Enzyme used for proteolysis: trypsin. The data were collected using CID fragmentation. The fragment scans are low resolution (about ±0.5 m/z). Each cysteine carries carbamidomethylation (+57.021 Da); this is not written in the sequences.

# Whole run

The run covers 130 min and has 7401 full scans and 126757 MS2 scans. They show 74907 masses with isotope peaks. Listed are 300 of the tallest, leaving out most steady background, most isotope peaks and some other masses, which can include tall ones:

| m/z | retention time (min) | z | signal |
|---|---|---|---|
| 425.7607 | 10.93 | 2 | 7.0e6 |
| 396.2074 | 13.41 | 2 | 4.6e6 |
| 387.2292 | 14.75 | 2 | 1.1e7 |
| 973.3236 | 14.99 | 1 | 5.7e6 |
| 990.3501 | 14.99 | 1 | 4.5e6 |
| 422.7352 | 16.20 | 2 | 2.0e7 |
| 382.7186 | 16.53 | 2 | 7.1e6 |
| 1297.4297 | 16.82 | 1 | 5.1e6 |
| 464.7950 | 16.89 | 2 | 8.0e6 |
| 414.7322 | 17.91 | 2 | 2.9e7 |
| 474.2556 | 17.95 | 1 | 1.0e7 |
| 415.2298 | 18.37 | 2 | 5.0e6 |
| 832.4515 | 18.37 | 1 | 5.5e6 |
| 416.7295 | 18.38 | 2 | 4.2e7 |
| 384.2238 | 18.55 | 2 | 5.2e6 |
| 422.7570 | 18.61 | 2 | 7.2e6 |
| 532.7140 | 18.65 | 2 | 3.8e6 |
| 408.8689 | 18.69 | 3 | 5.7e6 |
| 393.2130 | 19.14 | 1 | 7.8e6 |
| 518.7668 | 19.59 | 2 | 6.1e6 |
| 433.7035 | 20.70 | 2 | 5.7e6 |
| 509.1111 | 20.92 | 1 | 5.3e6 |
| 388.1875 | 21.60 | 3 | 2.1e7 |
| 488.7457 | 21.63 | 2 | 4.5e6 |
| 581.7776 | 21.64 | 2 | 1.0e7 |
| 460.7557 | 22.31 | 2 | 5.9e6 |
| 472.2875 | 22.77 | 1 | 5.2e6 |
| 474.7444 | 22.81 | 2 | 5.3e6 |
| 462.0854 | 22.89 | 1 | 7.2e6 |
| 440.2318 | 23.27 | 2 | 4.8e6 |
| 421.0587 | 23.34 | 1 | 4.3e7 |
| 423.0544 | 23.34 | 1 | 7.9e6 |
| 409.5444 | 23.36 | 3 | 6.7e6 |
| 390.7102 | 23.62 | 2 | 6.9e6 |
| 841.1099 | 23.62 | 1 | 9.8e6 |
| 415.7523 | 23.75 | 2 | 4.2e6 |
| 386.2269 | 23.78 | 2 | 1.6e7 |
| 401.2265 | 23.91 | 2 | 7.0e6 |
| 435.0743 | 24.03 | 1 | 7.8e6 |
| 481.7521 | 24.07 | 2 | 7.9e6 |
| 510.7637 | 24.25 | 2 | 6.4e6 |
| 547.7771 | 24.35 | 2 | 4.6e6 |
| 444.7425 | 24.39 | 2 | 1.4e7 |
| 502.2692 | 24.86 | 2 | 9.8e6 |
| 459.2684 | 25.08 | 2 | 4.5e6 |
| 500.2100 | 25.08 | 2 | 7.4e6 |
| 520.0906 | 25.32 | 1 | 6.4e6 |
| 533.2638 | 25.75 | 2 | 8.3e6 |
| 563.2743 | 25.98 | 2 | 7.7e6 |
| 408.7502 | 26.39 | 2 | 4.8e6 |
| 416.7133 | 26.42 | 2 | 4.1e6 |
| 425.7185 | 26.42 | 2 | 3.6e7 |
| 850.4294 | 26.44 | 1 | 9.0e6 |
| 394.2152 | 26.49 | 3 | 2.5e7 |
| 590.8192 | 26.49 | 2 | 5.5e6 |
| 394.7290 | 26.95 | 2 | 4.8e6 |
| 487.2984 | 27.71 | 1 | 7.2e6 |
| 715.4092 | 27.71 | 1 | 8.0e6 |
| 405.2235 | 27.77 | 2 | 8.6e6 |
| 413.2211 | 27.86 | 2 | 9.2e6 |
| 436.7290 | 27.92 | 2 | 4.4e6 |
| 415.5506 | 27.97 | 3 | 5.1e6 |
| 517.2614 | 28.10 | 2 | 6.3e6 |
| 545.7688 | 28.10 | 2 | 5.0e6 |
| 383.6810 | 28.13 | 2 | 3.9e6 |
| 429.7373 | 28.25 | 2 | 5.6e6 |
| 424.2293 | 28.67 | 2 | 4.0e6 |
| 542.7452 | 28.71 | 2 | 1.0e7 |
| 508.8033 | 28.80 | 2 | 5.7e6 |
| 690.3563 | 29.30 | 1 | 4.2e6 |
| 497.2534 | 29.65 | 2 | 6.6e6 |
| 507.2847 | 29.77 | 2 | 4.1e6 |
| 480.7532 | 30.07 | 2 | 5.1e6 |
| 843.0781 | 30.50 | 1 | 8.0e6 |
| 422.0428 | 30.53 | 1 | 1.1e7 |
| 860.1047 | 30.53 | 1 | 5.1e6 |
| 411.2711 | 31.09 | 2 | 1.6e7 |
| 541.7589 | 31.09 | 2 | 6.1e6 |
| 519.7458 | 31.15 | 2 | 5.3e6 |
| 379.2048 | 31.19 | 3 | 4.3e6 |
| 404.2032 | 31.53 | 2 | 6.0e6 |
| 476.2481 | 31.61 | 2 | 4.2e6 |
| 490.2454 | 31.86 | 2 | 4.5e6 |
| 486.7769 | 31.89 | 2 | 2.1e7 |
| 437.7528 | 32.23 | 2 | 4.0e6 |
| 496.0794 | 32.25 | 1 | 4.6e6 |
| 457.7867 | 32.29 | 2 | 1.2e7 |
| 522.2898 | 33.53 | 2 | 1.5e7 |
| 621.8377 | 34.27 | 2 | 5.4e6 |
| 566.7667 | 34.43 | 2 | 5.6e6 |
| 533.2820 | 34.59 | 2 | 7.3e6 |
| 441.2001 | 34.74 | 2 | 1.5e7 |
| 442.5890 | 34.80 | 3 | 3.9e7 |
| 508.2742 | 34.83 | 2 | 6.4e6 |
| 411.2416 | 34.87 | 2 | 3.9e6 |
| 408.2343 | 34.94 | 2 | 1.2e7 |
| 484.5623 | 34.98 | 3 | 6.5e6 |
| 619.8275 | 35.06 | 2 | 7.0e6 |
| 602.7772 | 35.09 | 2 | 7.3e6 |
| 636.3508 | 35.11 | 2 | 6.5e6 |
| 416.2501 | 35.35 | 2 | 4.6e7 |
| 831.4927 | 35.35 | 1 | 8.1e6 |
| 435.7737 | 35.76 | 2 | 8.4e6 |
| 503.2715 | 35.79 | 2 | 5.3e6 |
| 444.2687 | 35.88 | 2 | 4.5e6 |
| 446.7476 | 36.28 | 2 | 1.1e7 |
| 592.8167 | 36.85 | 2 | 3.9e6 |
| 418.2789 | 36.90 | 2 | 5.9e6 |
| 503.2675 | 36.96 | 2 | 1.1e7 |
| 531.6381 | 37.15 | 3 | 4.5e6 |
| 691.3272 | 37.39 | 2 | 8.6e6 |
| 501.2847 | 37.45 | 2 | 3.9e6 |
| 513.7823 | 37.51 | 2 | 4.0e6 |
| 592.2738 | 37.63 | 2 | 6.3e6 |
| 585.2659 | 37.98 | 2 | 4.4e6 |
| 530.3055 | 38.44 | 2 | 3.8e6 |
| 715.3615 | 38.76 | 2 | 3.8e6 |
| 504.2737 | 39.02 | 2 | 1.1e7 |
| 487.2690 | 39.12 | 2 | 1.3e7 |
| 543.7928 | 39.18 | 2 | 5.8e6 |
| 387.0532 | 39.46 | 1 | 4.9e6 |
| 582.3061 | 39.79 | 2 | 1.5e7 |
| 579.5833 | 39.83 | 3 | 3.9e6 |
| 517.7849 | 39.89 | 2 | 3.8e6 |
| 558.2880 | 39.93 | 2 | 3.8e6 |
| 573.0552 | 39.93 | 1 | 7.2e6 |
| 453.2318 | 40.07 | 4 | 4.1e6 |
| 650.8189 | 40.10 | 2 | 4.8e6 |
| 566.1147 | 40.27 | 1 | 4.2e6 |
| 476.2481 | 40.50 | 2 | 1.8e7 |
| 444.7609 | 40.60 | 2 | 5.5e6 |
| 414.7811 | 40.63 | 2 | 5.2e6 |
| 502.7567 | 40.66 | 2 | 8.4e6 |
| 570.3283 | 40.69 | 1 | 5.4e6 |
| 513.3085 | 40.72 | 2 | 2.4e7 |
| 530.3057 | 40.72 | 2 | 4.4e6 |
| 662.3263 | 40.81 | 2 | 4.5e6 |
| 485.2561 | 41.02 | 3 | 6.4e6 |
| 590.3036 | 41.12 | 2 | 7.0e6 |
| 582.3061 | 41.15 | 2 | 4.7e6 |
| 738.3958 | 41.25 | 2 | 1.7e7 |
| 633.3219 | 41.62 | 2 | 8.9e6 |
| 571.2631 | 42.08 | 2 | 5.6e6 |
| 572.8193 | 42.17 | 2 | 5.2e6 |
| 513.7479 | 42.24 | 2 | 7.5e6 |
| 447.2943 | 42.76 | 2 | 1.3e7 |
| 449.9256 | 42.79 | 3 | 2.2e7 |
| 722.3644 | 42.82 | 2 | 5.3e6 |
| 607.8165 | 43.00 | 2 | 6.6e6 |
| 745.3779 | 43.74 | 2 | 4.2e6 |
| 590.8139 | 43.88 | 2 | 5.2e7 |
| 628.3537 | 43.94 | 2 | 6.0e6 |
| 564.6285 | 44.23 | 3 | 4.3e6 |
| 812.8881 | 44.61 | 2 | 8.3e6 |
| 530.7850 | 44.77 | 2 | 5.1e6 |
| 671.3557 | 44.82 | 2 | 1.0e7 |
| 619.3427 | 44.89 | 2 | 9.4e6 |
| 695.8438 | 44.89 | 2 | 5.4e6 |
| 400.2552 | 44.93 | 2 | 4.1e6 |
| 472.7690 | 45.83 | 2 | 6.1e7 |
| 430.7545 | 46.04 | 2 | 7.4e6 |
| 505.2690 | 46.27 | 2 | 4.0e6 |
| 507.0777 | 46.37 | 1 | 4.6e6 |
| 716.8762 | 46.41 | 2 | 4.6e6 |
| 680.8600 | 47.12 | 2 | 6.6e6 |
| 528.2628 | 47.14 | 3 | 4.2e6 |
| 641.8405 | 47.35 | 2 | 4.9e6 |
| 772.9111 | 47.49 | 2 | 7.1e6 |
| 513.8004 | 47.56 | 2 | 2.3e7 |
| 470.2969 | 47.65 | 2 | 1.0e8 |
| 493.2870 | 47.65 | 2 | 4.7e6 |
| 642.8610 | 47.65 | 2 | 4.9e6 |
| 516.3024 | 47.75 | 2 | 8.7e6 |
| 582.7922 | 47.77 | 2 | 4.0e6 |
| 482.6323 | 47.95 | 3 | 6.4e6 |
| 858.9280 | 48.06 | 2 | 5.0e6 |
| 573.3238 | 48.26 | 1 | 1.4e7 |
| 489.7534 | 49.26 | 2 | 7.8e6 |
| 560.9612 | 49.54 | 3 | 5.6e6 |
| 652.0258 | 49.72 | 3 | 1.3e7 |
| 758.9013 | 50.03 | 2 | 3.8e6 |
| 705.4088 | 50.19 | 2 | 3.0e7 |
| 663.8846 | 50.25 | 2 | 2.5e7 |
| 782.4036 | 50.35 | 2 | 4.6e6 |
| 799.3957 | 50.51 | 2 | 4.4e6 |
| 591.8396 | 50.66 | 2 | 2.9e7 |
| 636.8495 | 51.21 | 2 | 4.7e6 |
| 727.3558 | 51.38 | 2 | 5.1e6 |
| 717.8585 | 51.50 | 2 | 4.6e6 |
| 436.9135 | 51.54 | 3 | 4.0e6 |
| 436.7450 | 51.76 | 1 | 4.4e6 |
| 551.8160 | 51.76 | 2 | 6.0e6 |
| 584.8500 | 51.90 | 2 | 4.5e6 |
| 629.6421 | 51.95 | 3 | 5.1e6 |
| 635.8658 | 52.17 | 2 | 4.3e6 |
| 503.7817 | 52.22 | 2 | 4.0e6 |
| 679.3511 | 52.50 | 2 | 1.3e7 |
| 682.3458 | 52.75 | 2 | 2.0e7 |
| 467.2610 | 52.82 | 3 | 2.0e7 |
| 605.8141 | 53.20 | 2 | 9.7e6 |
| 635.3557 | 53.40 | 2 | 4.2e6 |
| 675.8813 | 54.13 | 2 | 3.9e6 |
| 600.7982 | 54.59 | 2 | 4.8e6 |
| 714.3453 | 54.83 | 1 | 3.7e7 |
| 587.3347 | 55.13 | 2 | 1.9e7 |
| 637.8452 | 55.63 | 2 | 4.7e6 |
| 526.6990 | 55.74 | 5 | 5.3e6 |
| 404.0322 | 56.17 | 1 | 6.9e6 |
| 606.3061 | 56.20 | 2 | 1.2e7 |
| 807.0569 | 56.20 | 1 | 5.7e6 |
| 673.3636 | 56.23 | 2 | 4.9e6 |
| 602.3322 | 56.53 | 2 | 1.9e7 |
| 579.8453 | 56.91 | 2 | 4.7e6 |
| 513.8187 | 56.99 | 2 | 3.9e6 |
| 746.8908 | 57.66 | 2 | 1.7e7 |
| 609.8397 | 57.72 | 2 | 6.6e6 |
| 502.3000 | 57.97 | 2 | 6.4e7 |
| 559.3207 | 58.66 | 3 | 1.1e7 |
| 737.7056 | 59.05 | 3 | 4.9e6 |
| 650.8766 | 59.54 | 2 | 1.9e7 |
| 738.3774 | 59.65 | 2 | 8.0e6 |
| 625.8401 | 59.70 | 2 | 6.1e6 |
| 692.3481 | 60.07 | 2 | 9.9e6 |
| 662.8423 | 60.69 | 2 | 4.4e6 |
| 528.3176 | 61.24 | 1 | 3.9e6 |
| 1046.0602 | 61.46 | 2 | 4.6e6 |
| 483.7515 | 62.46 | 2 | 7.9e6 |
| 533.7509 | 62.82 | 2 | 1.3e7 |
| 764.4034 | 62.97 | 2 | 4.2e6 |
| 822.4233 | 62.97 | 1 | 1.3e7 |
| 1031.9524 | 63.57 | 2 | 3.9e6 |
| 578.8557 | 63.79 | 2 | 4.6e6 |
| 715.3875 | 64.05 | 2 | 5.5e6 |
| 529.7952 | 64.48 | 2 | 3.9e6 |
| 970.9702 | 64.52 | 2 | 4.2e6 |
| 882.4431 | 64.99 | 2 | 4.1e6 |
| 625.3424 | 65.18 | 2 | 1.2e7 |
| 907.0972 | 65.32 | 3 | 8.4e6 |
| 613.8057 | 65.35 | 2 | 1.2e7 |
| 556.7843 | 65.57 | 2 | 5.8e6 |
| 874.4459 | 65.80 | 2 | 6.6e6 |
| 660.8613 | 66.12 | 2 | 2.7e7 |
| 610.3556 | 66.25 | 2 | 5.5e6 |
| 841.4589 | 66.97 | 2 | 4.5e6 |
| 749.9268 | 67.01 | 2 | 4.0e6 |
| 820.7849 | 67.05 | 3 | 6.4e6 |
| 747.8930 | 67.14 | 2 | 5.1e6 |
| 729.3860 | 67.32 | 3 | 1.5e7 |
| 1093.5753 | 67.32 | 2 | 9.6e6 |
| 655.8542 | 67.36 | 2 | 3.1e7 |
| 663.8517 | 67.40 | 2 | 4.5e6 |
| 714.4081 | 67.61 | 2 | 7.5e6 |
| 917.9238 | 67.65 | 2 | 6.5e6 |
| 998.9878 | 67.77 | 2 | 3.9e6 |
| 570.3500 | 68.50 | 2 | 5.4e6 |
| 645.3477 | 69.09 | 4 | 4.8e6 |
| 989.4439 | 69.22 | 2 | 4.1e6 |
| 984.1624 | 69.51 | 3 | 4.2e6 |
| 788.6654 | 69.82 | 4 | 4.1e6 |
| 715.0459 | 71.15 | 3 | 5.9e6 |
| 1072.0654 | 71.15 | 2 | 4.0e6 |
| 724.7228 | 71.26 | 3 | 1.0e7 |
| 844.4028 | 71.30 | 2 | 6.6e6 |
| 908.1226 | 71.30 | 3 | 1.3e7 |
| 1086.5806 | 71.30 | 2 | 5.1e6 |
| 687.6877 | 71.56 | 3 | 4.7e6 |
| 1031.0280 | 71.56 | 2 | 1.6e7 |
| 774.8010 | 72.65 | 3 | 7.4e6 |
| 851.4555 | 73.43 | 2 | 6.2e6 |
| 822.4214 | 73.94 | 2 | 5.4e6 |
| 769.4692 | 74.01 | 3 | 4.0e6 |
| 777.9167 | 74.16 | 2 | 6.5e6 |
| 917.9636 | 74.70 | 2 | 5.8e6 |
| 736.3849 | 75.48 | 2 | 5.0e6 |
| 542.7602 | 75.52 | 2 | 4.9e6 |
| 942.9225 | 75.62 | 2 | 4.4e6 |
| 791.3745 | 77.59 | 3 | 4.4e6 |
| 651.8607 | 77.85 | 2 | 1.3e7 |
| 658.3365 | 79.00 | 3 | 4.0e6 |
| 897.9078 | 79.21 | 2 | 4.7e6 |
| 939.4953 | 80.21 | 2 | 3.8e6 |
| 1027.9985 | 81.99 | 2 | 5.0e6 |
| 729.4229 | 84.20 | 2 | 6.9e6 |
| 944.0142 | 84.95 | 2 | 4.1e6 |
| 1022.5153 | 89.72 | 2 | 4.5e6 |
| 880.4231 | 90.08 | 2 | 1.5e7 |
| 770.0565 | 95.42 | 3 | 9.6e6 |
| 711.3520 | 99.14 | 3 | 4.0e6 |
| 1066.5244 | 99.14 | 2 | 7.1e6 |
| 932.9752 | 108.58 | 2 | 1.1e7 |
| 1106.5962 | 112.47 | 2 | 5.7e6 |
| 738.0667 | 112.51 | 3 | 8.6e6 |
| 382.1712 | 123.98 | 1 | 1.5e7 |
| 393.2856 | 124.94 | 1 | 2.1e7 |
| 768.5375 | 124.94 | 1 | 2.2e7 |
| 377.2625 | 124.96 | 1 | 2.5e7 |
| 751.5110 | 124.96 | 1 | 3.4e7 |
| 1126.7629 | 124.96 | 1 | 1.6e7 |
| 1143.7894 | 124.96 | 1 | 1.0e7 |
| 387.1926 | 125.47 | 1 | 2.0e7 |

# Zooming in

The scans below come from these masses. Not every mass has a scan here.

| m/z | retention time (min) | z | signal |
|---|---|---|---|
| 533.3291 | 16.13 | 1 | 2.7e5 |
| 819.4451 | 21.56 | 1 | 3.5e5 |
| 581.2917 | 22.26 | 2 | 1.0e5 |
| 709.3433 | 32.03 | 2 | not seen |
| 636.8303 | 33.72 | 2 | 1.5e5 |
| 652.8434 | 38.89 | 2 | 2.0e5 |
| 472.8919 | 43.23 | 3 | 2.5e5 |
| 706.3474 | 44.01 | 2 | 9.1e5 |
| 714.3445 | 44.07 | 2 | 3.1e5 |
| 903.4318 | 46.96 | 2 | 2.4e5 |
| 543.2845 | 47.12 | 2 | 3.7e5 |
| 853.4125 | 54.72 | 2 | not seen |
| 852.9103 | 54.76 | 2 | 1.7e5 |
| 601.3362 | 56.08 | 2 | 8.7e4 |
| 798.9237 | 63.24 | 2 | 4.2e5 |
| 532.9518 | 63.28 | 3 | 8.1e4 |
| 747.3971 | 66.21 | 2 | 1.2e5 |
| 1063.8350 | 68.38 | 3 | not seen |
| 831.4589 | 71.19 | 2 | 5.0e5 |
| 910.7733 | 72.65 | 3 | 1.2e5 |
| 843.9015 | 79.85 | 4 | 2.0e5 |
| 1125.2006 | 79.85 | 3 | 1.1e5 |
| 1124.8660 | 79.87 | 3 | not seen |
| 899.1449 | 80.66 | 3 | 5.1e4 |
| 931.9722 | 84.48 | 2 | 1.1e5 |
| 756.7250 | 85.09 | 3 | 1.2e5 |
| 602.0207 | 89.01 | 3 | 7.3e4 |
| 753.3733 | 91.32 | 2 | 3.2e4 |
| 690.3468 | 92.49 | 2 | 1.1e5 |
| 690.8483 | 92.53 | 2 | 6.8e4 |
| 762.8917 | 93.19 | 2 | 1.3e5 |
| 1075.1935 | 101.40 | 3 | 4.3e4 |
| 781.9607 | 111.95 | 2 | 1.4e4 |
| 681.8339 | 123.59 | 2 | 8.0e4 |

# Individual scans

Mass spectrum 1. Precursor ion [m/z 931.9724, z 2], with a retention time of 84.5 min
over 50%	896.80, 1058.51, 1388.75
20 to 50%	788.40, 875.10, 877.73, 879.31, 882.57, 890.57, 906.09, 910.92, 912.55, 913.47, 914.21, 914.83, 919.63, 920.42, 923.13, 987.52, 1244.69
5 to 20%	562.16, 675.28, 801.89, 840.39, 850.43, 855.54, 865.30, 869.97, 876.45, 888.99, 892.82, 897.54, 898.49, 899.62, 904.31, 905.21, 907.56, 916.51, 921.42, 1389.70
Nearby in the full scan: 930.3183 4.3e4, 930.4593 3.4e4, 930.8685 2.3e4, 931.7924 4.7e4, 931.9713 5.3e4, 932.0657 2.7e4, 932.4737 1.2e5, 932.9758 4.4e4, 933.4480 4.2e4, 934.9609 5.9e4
First choice: GFGNVGSWAAQLITEAGGK
How sure: confident
Fragment annotation: 562.16 (y6), 675.28 (y7), 788.40 (y8), 916.51 (y9), 987.52 (y10), 1058.51 (y11), 1244.69 (y12), 1388.75 (y14), 876.45 (b9), 923.13 (parent-18^2+), 1389.70 (y14 13C)

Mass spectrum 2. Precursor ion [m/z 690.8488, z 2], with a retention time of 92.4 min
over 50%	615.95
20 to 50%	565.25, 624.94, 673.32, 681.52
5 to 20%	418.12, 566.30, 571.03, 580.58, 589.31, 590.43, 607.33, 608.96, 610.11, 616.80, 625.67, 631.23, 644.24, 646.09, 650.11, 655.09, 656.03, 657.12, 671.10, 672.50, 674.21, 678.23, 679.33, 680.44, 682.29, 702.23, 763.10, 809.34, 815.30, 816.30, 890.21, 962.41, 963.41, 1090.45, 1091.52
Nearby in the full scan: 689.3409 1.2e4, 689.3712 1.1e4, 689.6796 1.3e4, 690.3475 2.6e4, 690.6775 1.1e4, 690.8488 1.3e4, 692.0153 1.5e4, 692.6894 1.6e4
First choice: QELAEMLFQSAL picked at isotope +1
How sure: probable
Fragment annotation: 418.12 (y4), 565.25 (y5), 678.23 (y6), 809.34 (y7), 702.23 (b6), 815.30 (b7), 962.41 (b8), 1090.45 (b9), 681.52 (parent-18^2+), 566.30 (y5 13C), 963.41 (b8 13C)

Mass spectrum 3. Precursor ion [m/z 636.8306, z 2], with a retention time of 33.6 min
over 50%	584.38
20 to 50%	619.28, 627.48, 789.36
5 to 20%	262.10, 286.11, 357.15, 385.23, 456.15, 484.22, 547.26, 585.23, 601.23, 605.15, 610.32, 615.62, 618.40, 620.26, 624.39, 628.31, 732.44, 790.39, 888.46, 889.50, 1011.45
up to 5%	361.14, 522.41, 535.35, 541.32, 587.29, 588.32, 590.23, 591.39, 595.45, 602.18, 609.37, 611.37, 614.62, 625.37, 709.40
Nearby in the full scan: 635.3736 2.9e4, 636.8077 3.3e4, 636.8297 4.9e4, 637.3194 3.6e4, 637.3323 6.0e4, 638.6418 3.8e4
First choice: VADVVGNADAVSR
How sure: confident
Fragment annotation: 262.10 (y2), 361.14 (y3), 547.26 (y5), 618.40 (y6), 732.44 (y7), 789.36 (y8), 888.46 (y9), 587.29 (y12^2+), 286.11 (b3), 385.23 (b4), 484.22 (b5), 541.32 (b6), 1011.45 (b11), 601.23 (y6-17), 709.40 (b8-17), 357.15 (a4), 456.15 (a5), 602.18 (y6-17 13C), 790.39 (y8 13C), 889.50 (y9 13C)

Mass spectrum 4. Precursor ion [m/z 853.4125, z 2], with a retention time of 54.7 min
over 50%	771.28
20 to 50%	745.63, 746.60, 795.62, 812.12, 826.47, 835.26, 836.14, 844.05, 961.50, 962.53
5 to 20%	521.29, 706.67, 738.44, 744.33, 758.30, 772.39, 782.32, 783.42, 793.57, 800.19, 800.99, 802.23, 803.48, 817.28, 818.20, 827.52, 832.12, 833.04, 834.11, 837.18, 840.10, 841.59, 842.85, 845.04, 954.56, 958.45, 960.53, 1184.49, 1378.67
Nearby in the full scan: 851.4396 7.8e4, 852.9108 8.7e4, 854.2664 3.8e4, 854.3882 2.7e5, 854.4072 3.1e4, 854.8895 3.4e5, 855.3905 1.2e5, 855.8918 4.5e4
First choice: DVLGDDEPITESSISK picked at isotope +1
How sure: probable
Fragment annotation: 521.29 (y5), 961.50 (y9), 745.63 (y14^2+), 795.62 (y15^2+), 744.33 (b7), 954.56 (b9), 1184.49 (b11), 844.05 (parent-18^2+), 962.53 (y9 13C)

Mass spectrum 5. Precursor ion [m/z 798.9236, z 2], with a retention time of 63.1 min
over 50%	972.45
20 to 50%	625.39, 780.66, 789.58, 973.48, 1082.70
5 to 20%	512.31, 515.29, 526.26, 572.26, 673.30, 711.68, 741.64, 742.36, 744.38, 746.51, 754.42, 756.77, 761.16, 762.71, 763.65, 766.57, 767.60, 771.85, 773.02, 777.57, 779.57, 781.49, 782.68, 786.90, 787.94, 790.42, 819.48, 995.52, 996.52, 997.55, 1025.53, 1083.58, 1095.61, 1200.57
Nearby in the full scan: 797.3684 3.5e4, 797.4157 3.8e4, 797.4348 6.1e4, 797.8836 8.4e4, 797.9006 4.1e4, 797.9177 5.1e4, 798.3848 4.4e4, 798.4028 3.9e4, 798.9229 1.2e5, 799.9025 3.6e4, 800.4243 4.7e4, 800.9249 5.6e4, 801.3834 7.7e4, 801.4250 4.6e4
First choice: LLAVDIPMATGPDQR
How sure: confident
Fragment annotation: 515.29 (y4), 572.26 (y5), 673.30 (y6), 744.38 (y7), 972.45 (y9), 1200.57 (y11), 742.36 (y14^2+), 512.31 (b5), 625.39 (b6), 1025.53 (b10), 1082.70 (b11), 973.48 (y9 13C), 1083.58 (b11 13C)

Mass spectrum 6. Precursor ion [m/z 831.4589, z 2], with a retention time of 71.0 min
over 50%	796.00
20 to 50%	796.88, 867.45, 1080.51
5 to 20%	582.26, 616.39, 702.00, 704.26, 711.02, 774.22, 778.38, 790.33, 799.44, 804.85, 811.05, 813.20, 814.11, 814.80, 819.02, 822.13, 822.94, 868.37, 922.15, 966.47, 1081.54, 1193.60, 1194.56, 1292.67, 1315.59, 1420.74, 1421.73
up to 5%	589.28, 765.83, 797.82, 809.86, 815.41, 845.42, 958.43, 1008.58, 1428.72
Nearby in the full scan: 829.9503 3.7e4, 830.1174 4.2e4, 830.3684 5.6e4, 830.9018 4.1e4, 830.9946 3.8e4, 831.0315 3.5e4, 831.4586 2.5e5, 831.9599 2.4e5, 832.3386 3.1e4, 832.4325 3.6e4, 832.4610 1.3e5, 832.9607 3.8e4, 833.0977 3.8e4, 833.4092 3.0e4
First choice: LQQVLNVYDEILSK
How sure: confident
Fragment annotation: 589.28 (y5), 704.26 (y6), 867.45 (y7), 966.47 (y8), 1080.51 (y9), 1193.60 (y10), 1292.67 (y11), 1420.74 (y12), 711.02 (y12^2+), 582.26 (b5), 958.43 (b8), 1315.59 (b11), 1428.72 (b12), 702.00 (y12-18^2+), 765.83 (y13-18^2+), 778.38 (b7-17), 868.37 (y7 13C), 1081.54 (y9 13C), 1194.56 (y10 13C), 1421.73 (y12 13C)

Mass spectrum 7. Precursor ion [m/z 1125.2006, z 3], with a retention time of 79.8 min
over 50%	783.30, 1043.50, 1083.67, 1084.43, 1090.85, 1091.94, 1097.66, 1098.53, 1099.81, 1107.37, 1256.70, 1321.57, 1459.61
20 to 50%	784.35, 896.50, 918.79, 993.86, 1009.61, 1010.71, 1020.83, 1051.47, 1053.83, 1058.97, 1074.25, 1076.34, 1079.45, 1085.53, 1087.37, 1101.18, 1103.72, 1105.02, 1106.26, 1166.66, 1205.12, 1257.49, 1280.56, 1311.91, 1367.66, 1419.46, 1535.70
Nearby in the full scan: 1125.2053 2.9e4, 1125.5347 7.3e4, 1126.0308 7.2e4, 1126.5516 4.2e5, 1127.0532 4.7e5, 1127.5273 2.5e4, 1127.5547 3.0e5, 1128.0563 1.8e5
First choice: DVVAAYLEGGKPADEEGAEDAFELLHEVNER picked at isotope +1
How sure: probable
Fragment annotation: 783.30 (y6), 896.50 (y7), 1009.61 (y8), 993.86 (y17^2+), 1051.47 (y18^2+), 1087.37 (y19^2+), 1256.70 (y23^2+), 1321.57 (y24^2+), 1459.61 (y26^2+), 1020.83 (y28^3+), 1053.83 (y29^3+), 1103.72 (b11), 1535.70 (b29^2+), 918.79 (y25^3+ or b9), 784.35 (y6 13C)

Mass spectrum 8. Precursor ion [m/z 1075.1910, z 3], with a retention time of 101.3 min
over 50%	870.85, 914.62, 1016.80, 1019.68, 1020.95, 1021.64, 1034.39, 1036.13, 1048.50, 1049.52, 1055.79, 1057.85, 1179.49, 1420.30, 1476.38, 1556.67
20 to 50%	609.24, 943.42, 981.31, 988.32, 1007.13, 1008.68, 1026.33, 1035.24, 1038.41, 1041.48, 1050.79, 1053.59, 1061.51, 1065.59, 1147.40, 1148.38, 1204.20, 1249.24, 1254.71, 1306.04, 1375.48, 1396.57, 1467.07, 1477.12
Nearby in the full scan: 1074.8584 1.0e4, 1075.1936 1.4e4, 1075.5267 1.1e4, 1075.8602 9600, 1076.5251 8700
First choice: SSN[+0.9840]LCTEIIEFTSPEETAVCNLASIALPR
How sure: possible
Fragment annotation: 870.85 (y16^2+), 914.62 (y17^2+), 1038.41 (y19^2+), 1396.57 (b12), 1055.79 (b19^2+), 1249.24 (b22^2+), 1420.30 (b26^2+), 1477.12 (b27^2+)

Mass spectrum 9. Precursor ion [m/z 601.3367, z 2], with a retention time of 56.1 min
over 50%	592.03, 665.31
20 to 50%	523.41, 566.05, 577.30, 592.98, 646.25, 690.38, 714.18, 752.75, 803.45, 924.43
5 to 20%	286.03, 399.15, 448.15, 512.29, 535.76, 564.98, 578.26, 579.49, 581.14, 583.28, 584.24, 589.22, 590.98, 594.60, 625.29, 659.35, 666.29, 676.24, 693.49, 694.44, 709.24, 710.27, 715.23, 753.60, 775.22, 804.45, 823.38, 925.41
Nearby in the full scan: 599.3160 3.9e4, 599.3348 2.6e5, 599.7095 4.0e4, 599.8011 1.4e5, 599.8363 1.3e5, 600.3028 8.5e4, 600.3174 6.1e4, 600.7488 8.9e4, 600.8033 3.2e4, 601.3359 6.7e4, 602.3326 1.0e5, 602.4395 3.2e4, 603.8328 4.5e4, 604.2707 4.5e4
First choice: IGDILLEEATK
How sure: confident
Fragment annotation: 448.15 (y4), 577.30 (y5), 690.38 (y6), 803.45 (y7), 286.03 (b3), 399.15 (b4), 512.29 (b5), 625.29 (b6), 535.76 (y10-18^2+), 592.03 (parent-18^2+), 804.45 (y7 13C)

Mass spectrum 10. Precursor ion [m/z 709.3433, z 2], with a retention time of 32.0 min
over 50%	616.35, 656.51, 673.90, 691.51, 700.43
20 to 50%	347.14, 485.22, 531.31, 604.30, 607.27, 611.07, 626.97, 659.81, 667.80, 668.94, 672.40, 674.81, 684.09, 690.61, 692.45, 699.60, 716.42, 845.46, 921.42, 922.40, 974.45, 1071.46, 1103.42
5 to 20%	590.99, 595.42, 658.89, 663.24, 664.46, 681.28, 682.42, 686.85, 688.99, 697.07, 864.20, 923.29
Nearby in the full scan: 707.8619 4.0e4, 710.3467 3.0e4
First choice: SVQEEEGQALAEK
How sure: confident
Fragment annotation: 347.14 (y3), 531.31 (y5), 716.42 (y7), 845.46 (y8), 974.45 (y9), 1103.42 (y10), 616.35 (y11^2+), 1071.46 (b10), 700.43 (parent-18^2+)

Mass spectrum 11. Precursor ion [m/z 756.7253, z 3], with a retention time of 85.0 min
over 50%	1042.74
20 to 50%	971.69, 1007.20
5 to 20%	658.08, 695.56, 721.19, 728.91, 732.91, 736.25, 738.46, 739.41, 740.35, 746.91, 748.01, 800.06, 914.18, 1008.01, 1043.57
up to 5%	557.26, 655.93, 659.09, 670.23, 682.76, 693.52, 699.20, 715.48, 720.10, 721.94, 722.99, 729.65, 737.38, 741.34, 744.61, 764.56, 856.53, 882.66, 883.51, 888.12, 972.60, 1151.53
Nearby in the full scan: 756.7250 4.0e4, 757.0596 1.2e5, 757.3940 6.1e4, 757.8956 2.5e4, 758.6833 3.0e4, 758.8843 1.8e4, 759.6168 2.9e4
First choice: ALAADDLAAAATAAHEFLAIDAR
How sure: probable
Fragment annotation: 658.08 (y12^2+), 693.52 (y13^2+), 728.91 (y14^2+), 764.56 (y15^2+), 800.06 (y16^2+), 856.53 (y17^2+), 914.18 (y18^2+), 971.69 (y19^2+), 1007.20 (y20^2+), 1042.74 (y21^2+), 695.56 (y21^3+), 557.26 (b6), 670.23 (b7), 883.51 (b10)

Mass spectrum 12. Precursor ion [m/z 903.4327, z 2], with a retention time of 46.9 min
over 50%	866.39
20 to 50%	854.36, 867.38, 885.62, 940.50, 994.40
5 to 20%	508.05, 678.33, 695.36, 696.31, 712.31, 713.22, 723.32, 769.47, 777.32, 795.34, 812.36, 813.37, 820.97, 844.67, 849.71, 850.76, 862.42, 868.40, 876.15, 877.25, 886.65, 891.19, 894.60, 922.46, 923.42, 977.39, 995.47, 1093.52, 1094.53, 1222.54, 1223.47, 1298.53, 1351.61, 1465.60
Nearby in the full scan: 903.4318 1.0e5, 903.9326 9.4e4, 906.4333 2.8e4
First choice: GLGLNEEVQPSMESSTK
How sure: probable
Fragment annotation: 769.47 (y7), 866.39 (y8), 994.40 (y9), 1093.52 (y10), 1222.54 (y11), 1351.61 (y12), 1465.60 (y13), 812.36 (b8), 940.50 (b9), 977.39 (y9-17), 695.36 (b7-18), 795.34 (b8-17), 922.46 (b9-18), 923.42 (b9-17), 894.60 (parent-18^2+), 813.37 (b8 13C), 867.38 (y8 13C), 995.47 (y9 13C), 1094.53 (y10 13C), 1223.47 (y11 13C)

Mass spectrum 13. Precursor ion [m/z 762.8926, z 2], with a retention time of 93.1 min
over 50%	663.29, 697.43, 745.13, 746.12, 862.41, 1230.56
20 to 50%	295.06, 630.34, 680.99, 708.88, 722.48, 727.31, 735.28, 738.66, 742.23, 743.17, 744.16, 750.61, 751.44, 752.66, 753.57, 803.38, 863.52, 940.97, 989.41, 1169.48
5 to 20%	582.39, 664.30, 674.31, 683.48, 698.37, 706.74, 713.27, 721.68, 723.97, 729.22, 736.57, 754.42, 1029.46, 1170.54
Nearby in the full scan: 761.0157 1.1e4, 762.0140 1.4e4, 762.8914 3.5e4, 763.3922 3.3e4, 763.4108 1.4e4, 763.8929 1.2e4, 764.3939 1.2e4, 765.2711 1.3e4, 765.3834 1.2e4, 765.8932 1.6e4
First choice: ELLFCTPGALQYL
How sure: possible
Fragment annotation: 295.06 (y2), 664.30 (y6), 862.41 (y8), 1169.48 (y10), 663.29 (b5), 989.41 (b9), 1230.56 (b11), 753.57 (parent-18^2+), 863.52 (y8 13C), 1170.54 (y10 13C)

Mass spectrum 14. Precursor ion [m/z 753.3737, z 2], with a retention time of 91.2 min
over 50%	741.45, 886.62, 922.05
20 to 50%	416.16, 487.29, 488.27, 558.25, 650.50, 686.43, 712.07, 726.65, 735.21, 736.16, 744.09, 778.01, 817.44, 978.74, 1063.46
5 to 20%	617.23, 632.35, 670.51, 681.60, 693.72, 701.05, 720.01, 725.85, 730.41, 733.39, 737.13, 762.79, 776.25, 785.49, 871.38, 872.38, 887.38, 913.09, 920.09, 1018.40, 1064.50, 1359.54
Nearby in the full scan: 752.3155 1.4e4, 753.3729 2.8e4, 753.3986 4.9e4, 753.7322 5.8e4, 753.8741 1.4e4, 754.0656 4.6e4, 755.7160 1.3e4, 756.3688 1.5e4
First choice: [+42.0106]-AESLDMSLEDIIK
How sure: confident
Fragment annotation: 617.23 (y5), 730.41 (y6), 817.44 (y7), 1063.46 (y9), 632.35 (y11^2+), 558.25 (b5), 776.25 (b7), 1018.40 (b9), 1359.54 (b12), 871.38 (b8-18), 1064.50 (y9 13C)

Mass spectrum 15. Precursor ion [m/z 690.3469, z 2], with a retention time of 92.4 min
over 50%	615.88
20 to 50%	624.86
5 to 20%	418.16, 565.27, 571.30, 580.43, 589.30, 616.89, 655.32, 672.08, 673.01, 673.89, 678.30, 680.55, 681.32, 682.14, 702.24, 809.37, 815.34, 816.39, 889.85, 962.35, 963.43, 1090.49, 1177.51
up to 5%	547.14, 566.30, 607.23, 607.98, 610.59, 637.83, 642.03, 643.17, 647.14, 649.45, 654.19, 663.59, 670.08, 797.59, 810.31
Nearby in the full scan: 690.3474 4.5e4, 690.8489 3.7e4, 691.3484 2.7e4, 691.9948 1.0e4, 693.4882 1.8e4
First choice: QELAEMLFQSAL
How sure: confident
Fragment annotation: 418.16 (y4), 565.27 (y5), 678.30 (y6), 809.37 (y7), 571.30 (b5), 702.24 (b6), 815.34 (b7), 962.35 (b8), 1090.49 (b9), 1177.51 (b10), 547.14 (y5-18), 681.32 (parent-18^2+), 566.30 (y5 13C), 810.31 (y7 13C), 816.39 (b7 13C), 963.43 (b8 13C)

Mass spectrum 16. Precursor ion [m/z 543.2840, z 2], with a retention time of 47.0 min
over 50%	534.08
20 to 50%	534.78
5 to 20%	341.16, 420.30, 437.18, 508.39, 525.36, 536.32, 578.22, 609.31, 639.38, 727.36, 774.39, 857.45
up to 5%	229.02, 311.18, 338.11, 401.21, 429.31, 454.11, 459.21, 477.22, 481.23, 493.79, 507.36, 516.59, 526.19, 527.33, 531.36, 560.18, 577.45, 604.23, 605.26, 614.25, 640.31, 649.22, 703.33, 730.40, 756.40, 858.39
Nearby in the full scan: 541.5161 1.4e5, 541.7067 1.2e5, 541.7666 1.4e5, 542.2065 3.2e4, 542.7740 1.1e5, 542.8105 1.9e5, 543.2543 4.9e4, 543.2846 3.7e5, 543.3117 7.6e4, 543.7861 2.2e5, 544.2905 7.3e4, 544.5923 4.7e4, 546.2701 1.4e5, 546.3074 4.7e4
First choice: LDTFTAVYR
How sure: confident
Fragment annotation: 338.11 (y2), 437.18 (y3), 508.39 (y4), 609.31 (y5), 756.40 (y6), 857.45 (y7), 229.02 (b2), 477.22 (b4), 578.22 (b5), 649.22 (b6), 459.21 (b4-18), 560.18 (b5-18), 730.40 (b7-18), 534.08 (parent-18^2+), 858.39 (y7 13C)

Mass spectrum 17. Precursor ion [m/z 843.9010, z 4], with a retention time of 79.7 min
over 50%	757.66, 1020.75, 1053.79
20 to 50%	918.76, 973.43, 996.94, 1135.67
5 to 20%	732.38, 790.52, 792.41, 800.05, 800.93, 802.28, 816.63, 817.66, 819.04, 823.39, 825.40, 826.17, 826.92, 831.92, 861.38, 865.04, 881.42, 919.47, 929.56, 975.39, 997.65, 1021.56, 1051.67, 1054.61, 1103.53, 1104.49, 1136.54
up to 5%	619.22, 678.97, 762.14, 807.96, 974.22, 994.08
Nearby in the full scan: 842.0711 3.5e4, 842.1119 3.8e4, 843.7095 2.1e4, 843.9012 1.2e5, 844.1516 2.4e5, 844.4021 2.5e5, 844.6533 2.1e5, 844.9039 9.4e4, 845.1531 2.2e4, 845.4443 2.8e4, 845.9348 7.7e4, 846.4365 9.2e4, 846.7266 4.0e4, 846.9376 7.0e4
First choice: DVVAAYLEGGKPADEEGAEDAFELLHEVNER
How sure: confident
Fragment annotation: 678.97 (y11^2+), 865.04 (y15^2+), 929.56 (y16^2+), 994.08 (y17^2+), 1051.67 (y18^2+), 1135.67 (y20^2+), 757.66 (y20^3+), 800.05 (y21^3+), 819.04 (y22^3+), 881.42 (y24^3+), 973.43 (y26^3+), 996.94 (y27^3+), 1020.75 (y28^3+), 1053.79 (y29^3+), 619.22 (b6), 732.38 (b7), 861.38 (b8), 975.39 (b10), 1103.53 (b11), 1104.49 (b11 13C)

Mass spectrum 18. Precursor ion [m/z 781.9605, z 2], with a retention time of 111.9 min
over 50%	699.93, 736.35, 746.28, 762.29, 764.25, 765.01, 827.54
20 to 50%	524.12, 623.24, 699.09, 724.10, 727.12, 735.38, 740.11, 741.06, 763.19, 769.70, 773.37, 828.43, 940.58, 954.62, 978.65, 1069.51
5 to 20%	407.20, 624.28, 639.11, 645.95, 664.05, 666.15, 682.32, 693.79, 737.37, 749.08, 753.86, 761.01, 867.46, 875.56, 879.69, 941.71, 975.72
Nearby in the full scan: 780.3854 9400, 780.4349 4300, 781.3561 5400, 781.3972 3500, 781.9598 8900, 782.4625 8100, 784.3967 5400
First choice: [-17.0265]-QALLDVLPVLTELR
How sure: possible
Fragment annotation: 827.54 (y7), 940.58 (y8), 524.12 (b5), 623.24 (b6), 736.35 (b7), 624.28 (b6 13C), 737.37 (b7 13C), 828.43 (y7 13C), 941.71 (y8 13C)

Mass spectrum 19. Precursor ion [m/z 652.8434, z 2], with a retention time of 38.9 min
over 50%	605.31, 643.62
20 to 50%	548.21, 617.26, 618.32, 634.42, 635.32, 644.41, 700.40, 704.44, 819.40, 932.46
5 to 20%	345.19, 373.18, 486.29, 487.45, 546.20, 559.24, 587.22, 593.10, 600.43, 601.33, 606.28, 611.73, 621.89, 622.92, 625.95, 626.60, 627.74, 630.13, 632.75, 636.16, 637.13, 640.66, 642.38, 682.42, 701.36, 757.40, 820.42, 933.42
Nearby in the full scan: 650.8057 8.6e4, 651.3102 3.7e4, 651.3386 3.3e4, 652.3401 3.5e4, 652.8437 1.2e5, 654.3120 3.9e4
First choice: TSAILDVGGNTTR
How sure: confident
Fragment annotation: 548.21 (y5), 605.31 (y6), 704.44 (y7), 819.40 (y8), 932.46 (y9), 373.18 (b4), 486.29 (b5), 601.33 (b6), 700.40 (b7), 757.40 (b8), 682.42 (b7-18), 345.19 (a4), 643.62 (parent-18^2+), 606.28 (y6 13C), 701.36 (b7 13C), 820.42 (y8 13C), 933.42 (y9 13C)

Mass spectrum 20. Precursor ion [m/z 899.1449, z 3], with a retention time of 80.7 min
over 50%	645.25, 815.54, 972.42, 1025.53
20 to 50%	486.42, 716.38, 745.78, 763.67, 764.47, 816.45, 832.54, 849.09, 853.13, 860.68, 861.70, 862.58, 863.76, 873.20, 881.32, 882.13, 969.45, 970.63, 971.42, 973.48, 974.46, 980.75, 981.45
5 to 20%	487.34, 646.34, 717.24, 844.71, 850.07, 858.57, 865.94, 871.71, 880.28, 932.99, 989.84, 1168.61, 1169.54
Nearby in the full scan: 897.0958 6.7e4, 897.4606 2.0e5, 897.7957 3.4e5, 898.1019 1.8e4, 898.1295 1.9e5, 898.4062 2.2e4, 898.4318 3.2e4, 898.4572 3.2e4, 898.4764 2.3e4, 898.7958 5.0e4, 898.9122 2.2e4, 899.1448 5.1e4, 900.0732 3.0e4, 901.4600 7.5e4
First choice: AAIVASGGPTFPVPLGNLDSLAPASQDK picked at isotope +2
How sure: possible
Fragment annotation: 645.25 (y6), 716.38 (y7), 763.67 (y15^2+), 861.70 (y17^2+), 972.42 (b11), 1168.61 (b13), 932.99 (b20^2+), 989.84 (b21^2+), 1025.53 (b22^2+), 980.75 (b21-18^2+), 646.34 (y6 13C), 973.48 (b11 13C)

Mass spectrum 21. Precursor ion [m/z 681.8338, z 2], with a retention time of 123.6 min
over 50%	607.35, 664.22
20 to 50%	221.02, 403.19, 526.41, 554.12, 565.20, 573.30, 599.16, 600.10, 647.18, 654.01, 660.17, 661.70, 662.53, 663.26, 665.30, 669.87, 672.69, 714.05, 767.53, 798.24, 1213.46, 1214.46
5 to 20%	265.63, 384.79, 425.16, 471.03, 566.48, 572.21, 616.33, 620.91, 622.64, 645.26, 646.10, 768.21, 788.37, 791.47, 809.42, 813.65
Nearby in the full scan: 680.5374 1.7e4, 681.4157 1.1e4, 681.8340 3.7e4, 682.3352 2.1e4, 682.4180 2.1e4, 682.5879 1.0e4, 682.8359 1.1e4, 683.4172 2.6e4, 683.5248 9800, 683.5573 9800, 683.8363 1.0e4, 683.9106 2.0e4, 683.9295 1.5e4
Compared with scan 15, the neutral mass is about 17.03 Da lighter. Recurring here: that scan's y5 and y7. Shifted by that mass: scan 15's b5 to 554.12, b7 to 798.24.
First choice: [-17.0265]-QELAEMLFQSAL
How sure: probable
Fragment annotation: 565.20 (y5), 809.42 (y7), 425.16 (b4), 554.12 (b5), 798.24 (b7), 1213.46 (b11-18), 1214.46 (b11-17), 672.69 (parent-18^2+)

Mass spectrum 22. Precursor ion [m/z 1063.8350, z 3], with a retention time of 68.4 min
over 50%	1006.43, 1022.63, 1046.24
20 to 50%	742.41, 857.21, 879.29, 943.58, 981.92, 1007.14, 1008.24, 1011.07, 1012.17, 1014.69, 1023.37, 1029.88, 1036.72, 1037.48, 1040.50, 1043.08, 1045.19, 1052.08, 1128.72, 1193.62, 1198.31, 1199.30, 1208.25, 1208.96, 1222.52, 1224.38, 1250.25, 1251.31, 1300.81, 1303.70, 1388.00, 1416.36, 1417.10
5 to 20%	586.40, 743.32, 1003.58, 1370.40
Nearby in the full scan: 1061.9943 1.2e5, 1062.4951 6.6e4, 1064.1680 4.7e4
First choice: GNWGSSTDEGLAQETDEALKIEDNAPIAEK picked at isotope +1
How sure: probable
Fragment annotation: 742.41 (y7), 857.21 (y8), 879.29 (y16^2+), 586.40 (y16^3+), 943.58 (y17^2+), 1043.08 (y19^2+), 1250.25 (y23^2+), 1300.81 (y24^2+), 1388.00 (y26^2+), 1416.36 (y27^2+), 1006.43 (y28^3+), 1303.70 (b13), 981.92 (b19^2+), 1224.38 (b23^2+)

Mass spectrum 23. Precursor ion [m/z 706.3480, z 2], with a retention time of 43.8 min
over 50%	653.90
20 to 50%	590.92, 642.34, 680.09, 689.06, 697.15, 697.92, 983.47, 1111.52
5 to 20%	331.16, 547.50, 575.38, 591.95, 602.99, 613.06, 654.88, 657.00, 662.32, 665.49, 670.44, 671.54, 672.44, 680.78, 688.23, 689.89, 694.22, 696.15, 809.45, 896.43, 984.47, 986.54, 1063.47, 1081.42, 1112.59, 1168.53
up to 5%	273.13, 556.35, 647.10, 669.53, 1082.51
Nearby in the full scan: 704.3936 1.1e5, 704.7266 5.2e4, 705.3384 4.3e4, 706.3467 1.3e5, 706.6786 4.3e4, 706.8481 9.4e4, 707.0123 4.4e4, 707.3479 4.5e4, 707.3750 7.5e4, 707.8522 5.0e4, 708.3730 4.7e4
First choice: SGGVQSSFTMVSPK
How sure: confident
Fragment annotation: 331.16 (y3), 662.32 (y6), 809.45 (y7), 896.43 (y8), 983.47 (y9), 1111.52 (y10), 556.35 (y10^2+), 1081.42 (b11), 1168.53 (b12), 653.90 (y13-18^2+), 1063.47 (b11-18), 273.13 (a4), 697.15 (parent-18^2+), 984.47 (y9 13C), 1082.51 (b11 13C), 1112.59 (y10 13C)

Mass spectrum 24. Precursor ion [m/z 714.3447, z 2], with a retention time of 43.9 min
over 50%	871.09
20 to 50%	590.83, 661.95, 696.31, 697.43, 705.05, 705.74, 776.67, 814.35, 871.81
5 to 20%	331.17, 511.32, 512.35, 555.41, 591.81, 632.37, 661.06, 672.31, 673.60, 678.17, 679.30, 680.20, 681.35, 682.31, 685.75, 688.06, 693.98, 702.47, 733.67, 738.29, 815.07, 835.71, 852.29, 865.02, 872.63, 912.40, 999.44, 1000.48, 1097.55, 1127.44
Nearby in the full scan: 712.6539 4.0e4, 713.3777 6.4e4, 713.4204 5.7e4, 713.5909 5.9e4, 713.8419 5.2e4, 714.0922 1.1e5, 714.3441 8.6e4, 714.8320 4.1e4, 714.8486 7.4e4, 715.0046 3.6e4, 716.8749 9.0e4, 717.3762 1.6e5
Compared with scan 23, this peptide measures about 15.99 Da heavier. Recurring here: scan 23's y3. Shifted by that mass: that scan's b11 to 1097.55, y6 to 678.17, y8 to 912.40, y9 to 999.44, y10 to 1127.44.
First choice: SGGVQSSFTM[+15.9949]VSPK
How sure: probable
Fragment annotation: 331.17 (y3), 678.17 (y6), 912.40 (y8), 999.44 (y9), 1127.44 (y10), 1097.55 (b11), 555.41 (y10-18^2+), 661.95 (y13-18^2+), 705.05 (parent-18^2+), 1000.48 (y9 13C)

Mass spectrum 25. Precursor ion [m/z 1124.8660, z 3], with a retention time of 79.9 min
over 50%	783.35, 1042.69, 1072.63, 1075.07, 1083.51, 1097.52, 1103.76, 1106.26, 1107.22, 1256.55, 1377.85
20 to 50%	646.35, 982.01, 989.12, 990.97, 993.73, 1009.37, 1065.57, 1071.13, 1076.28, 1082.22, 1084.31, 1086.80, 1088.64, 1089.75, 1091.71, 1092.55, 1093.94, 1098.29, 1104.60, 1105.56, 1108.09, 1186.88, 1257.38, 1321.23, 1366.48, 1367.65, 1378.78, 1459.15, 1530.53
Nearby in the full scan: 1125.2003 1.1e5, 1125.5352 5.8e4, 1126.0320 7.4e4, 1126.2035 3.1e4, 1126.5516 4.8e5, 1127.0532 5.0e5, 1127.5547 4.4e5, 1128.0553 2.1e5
First choice: DVVAAYLEGGKPADEEGAEDAFELLHEVNER
How sure: probable
Fragment annotation: 646.35 (y5), 783.35 (y6), 993.73 (y17^2+), 1256.55 (y23^2+), 1321.23 (y24^2+), 1377.85 (y25^2+), 1459.15 (y26^2+), 1530.53 (y28^2+), 1103.76 (b11), 990.97 (y27-18^3+), 1009.37 (y8 or b20^2+), 1086.80 (y30^3+ or y19^2+), 1104.60 (b11 13C)

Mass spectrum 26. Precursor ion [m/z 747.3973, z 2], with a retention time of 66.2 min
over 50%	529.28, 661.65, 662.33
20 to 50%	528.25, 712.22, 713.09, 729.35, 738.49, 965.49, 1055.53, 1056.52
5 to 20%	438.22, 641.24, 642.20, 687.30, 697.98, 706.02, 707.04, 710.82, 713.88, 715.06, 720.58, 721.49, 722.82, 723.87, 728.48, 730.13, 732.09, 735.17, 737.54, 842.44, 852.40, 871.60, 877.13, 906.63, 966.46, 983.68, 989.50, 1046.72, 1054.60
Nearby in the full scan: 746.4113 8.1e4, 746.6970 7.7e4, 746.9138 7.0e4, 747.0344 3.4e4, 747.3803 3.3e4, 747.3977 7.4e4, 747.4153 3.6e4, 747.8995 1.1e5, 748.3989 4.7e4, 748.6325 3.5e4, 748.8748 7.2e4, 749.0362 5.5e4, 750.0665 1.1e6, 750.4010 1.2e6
First choice: LVEYFEAIPGVEK
How sure: possible
Other contenders: IVEYFEAIPGVEK (possible)
I/L variants: identical fragment masses.
Fragment annotation, assuming the first: 529.28 (y5), 842.44 (y8), 989.50 (y9), 641.24 (y11^2+), 852.40 (b7), 965.49 (b8), 738.49 (parent-18^2+), 966.46 (b8 13C)

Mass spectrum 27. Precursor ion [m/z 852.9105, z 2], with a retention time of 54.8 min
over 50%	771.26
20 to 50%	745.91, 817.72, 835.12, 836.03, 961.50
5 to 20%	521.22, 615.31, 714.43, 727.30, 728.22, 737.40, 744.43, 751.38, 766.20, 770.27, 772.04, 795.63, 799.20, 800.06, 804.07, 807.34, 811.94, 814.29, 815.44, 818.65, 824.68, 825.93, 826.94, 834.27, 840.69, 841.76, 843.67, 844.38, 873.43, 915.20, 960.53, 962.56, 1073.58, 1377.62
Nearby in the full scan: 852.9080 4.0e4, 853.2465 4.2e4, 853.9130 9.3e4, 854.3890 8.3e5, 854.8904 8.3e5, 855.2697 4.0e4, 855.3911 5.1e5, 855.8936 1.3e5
First choice: DVLGDDEPITESSISK
How sure: confident
Fragment annotation: 521.22 (y5), 751.38 (y7), 961.50 (y9), 1377.62 (y13), 745.91 (y14^2+), 795.63 (y15^2+), 615.31 (b6), 744.43 (b7), 1073.58 (y10-17), 727.30 (b7-17), 962.56 (y9 13C)

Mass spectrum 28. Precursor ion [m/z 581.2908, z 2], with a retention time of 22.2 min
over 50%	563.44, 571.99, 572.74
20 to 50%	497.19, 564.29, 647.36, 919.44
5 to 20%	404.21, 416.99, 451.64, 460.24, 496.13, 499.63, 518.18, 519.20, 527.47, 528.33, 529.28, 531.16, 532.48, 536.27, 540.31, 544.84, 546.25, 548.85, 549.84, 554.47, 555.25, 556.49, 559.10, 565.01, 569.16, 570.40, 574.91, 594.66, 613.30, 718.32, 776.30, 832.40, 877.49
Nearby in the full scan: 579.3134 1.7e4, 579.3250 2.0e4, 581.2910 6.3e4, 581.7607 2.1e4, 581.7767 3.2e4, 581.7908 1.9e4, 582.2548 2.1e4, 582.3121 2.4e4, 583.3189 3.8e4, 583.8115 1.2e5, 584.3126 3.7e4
First choice: EISNAENSGLK
How sure: confident
Fragment annotation: 404.21 (y4), 518.18 (y5), 647.36 (y6), 718.32 (y7), 832.40 (y8), 919.44 (y9), 460.24 (y9^2+), 497.19 (b5-18), 571.99 (parent-18^2+), 519.20 (y5 13C)

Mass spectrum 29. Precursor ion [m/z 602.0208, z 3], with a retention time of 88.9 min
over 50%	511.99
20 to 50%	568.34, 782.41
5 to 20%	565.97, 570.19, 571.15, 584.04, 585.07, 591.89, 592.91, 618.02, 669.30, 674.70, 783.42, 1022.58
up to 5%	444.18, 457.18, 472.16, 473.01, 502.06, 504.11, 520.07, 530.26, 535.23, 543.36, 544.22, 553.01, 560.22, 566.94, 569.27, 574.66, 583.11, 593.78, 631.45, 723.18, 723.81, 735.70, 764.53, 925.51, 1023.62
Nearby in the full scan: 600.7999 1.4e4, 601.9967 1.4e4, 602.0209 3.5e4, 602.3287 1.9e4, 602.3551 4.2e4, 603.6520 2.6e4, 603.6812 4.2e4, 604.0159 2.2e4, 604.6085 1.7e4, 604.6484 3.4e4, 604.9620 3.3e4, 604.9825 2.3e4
First choice: GAQEAIVIPPWVALAIR
How sure: probable
Fragment annotation: 543.36 (y5), 925.51 (y8), 1022.58 (y9), 511.99 (y9^2+), 568.34 (y10^2+), 618.02 (y11^2+), 457.18 (b5), 570.19 (b6), 669.30 (b7), 782.41 (b8), 631.45 (b12^2+), 571.15 (b6 13C), 783.42 (b8 13C), 1023.62 (y9 13C)

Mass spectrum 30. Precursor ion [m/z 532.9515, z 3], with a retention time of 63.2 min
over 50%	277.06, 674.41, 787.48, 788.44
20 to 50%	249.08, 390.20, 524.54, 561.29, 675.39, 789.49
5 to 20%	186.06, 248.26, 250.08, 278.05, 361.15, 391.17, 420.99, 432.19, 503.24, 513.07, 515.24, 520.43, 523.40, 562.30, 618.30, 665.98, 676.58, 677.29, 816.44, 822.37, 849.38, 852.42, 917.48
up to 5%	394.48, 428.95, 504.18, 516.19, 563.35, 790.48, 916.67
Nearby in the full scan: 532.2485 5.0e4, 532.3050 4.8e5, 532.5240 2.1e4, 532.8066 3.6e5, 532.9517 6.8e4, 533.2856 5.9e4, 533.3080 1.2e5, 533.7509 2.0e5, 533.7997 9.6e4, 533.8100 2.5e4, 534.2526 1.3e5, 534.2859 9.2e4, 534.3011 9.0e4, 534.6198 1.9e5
First choice: LLAVDIPMATGPDQR
How sure: possible
Fragment annotation: 515.24 (y4), 677.29 (y13-17^2+ or y13-18^2+), 516.19 (y4 13C)

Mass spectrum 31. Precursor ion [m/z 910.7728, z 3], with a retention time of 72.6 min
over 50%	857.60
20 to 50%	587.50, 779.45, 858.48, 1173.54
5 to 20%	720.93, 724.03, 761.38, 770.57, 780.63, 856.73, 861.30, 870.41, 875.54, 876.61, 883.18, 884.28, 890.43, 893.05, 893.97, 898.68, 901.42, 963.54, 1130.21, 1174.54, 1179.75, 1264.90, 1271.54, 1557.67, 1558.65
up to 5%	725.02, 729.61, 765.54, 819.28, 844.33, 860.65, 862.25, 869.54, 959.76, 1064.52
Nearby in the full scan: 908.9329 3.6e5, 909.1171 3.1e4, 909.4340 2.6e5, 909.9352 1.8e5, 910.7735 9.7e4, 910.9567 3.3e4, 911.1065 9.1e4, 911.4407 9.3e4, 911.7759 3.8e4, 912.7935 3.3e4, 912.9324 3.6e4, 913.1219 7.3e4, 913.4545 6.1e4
First choice: TTGIVMDSGDGVSHTVPIYEGFTLPH
How sure: probable
Fragment annotation: 1173.54 (y10), 587.50 (y10^2+), 1064.52 (y20^2+), 1130.21 (y21^2+), 1179.75 (y22^2+), 1264.90 (y24^2+), 1557.67 (b16), 779.45 (b16^2+), 844.33 (b9-18), 720.93 (b15-18^2+), 770.57 (b16-18^2+), 875.54 (b18-18^2+), 1174.54 (y10 13C), 1558.65 (b16 13C)

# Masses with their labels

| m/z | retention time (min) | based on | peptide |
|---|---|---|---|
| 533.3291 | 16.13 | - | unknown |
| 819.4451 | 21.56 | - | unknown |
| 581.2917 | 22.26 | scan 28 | EISNAENSGLK |
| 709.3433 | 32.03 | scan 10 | SVQEEEGQALAEK |
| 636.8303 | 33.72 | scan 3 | VADVVGNADAVSR |
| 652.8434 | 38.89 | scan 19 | TSAILDVGGNTTR |
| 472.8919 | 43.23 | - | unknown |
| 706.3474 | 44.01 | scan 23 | SGGVQSSFTMVSPK |
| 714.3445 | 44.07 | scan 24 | SGGVQSSFTM[+15.9949]VSPK |
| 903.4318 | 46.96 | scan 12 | GLGLNEEVQPSMESSTK |
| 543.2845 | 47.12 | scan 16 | LDTFTAVYR |
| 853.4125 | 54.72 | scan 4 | DVLGDDEPITESSISK picked at isotope +1 |
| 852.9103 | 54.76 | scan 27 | DVLGDDEPITESSISK |
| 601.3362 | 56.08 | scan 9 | IGDILLEEATK |
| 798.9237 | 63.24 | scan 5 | LLAVDIPMATGPDQR |
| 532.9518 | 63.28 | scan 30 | LLAVDIPMATGPDQR (uncertain) |
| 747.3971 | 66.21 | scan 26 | LVEYFEAIPGVEK (I or L uncertain) |
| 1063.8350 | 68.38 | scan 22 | GNWGSSTDEGLAQETDEALKIEDNAPIAEK picked at isotope +1 |
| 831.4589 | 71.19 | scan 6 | LQQVLNVYDEILSK |
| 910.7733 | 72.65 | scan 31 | TTGIVMDSGDGVSHTVPIYEGFTLPH |
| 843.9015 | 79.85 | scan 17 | DVVAAYLEGGKPADEEGAEDAFELLHEVNER |
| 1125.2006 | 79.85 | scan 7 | DVVAAYLEGGKPADEEGAEDAFELLHEVNER picked at isotope +1 |
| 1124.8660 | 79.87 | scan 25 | DVVAAYLEGGKPADEEGAEDAFELLHEVNER |
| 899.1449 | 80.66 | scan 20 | AAIVASGGPTFPVPLGNLDSLAPASQDK picked at isotope +2 (uncertain) |
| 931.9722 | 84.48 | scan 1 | GFGNVGSWAAQLITEAGGK |
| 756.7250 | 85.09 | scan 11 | ALAADDLAAAATAAHEFLAIDAR |
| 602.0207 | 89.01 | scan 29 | GAQEAIVIPPWVALAIR |
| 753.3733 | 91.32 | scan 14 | [+42.0106]-AESLDMSLEDIIK |
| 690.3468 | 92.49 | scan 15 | QELAEMLFQSAL |
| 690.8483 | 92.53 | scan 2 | QELAEMLFQSAL picked at isotope +1 |
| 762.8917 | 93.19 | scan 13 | ELLFCTPGALQYL (only a guess) |
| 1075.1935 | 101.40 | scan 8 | SSN[+0.9840]LCTEIIEFTSPEETAVCNLASIALPR (only a guess) |
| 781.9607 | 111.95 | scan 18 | [-17.0265]-QALLDVLPVLTELR (uncertain) |
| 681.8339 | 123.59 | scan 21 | [-17.0265]-QELAEMLFQSAL |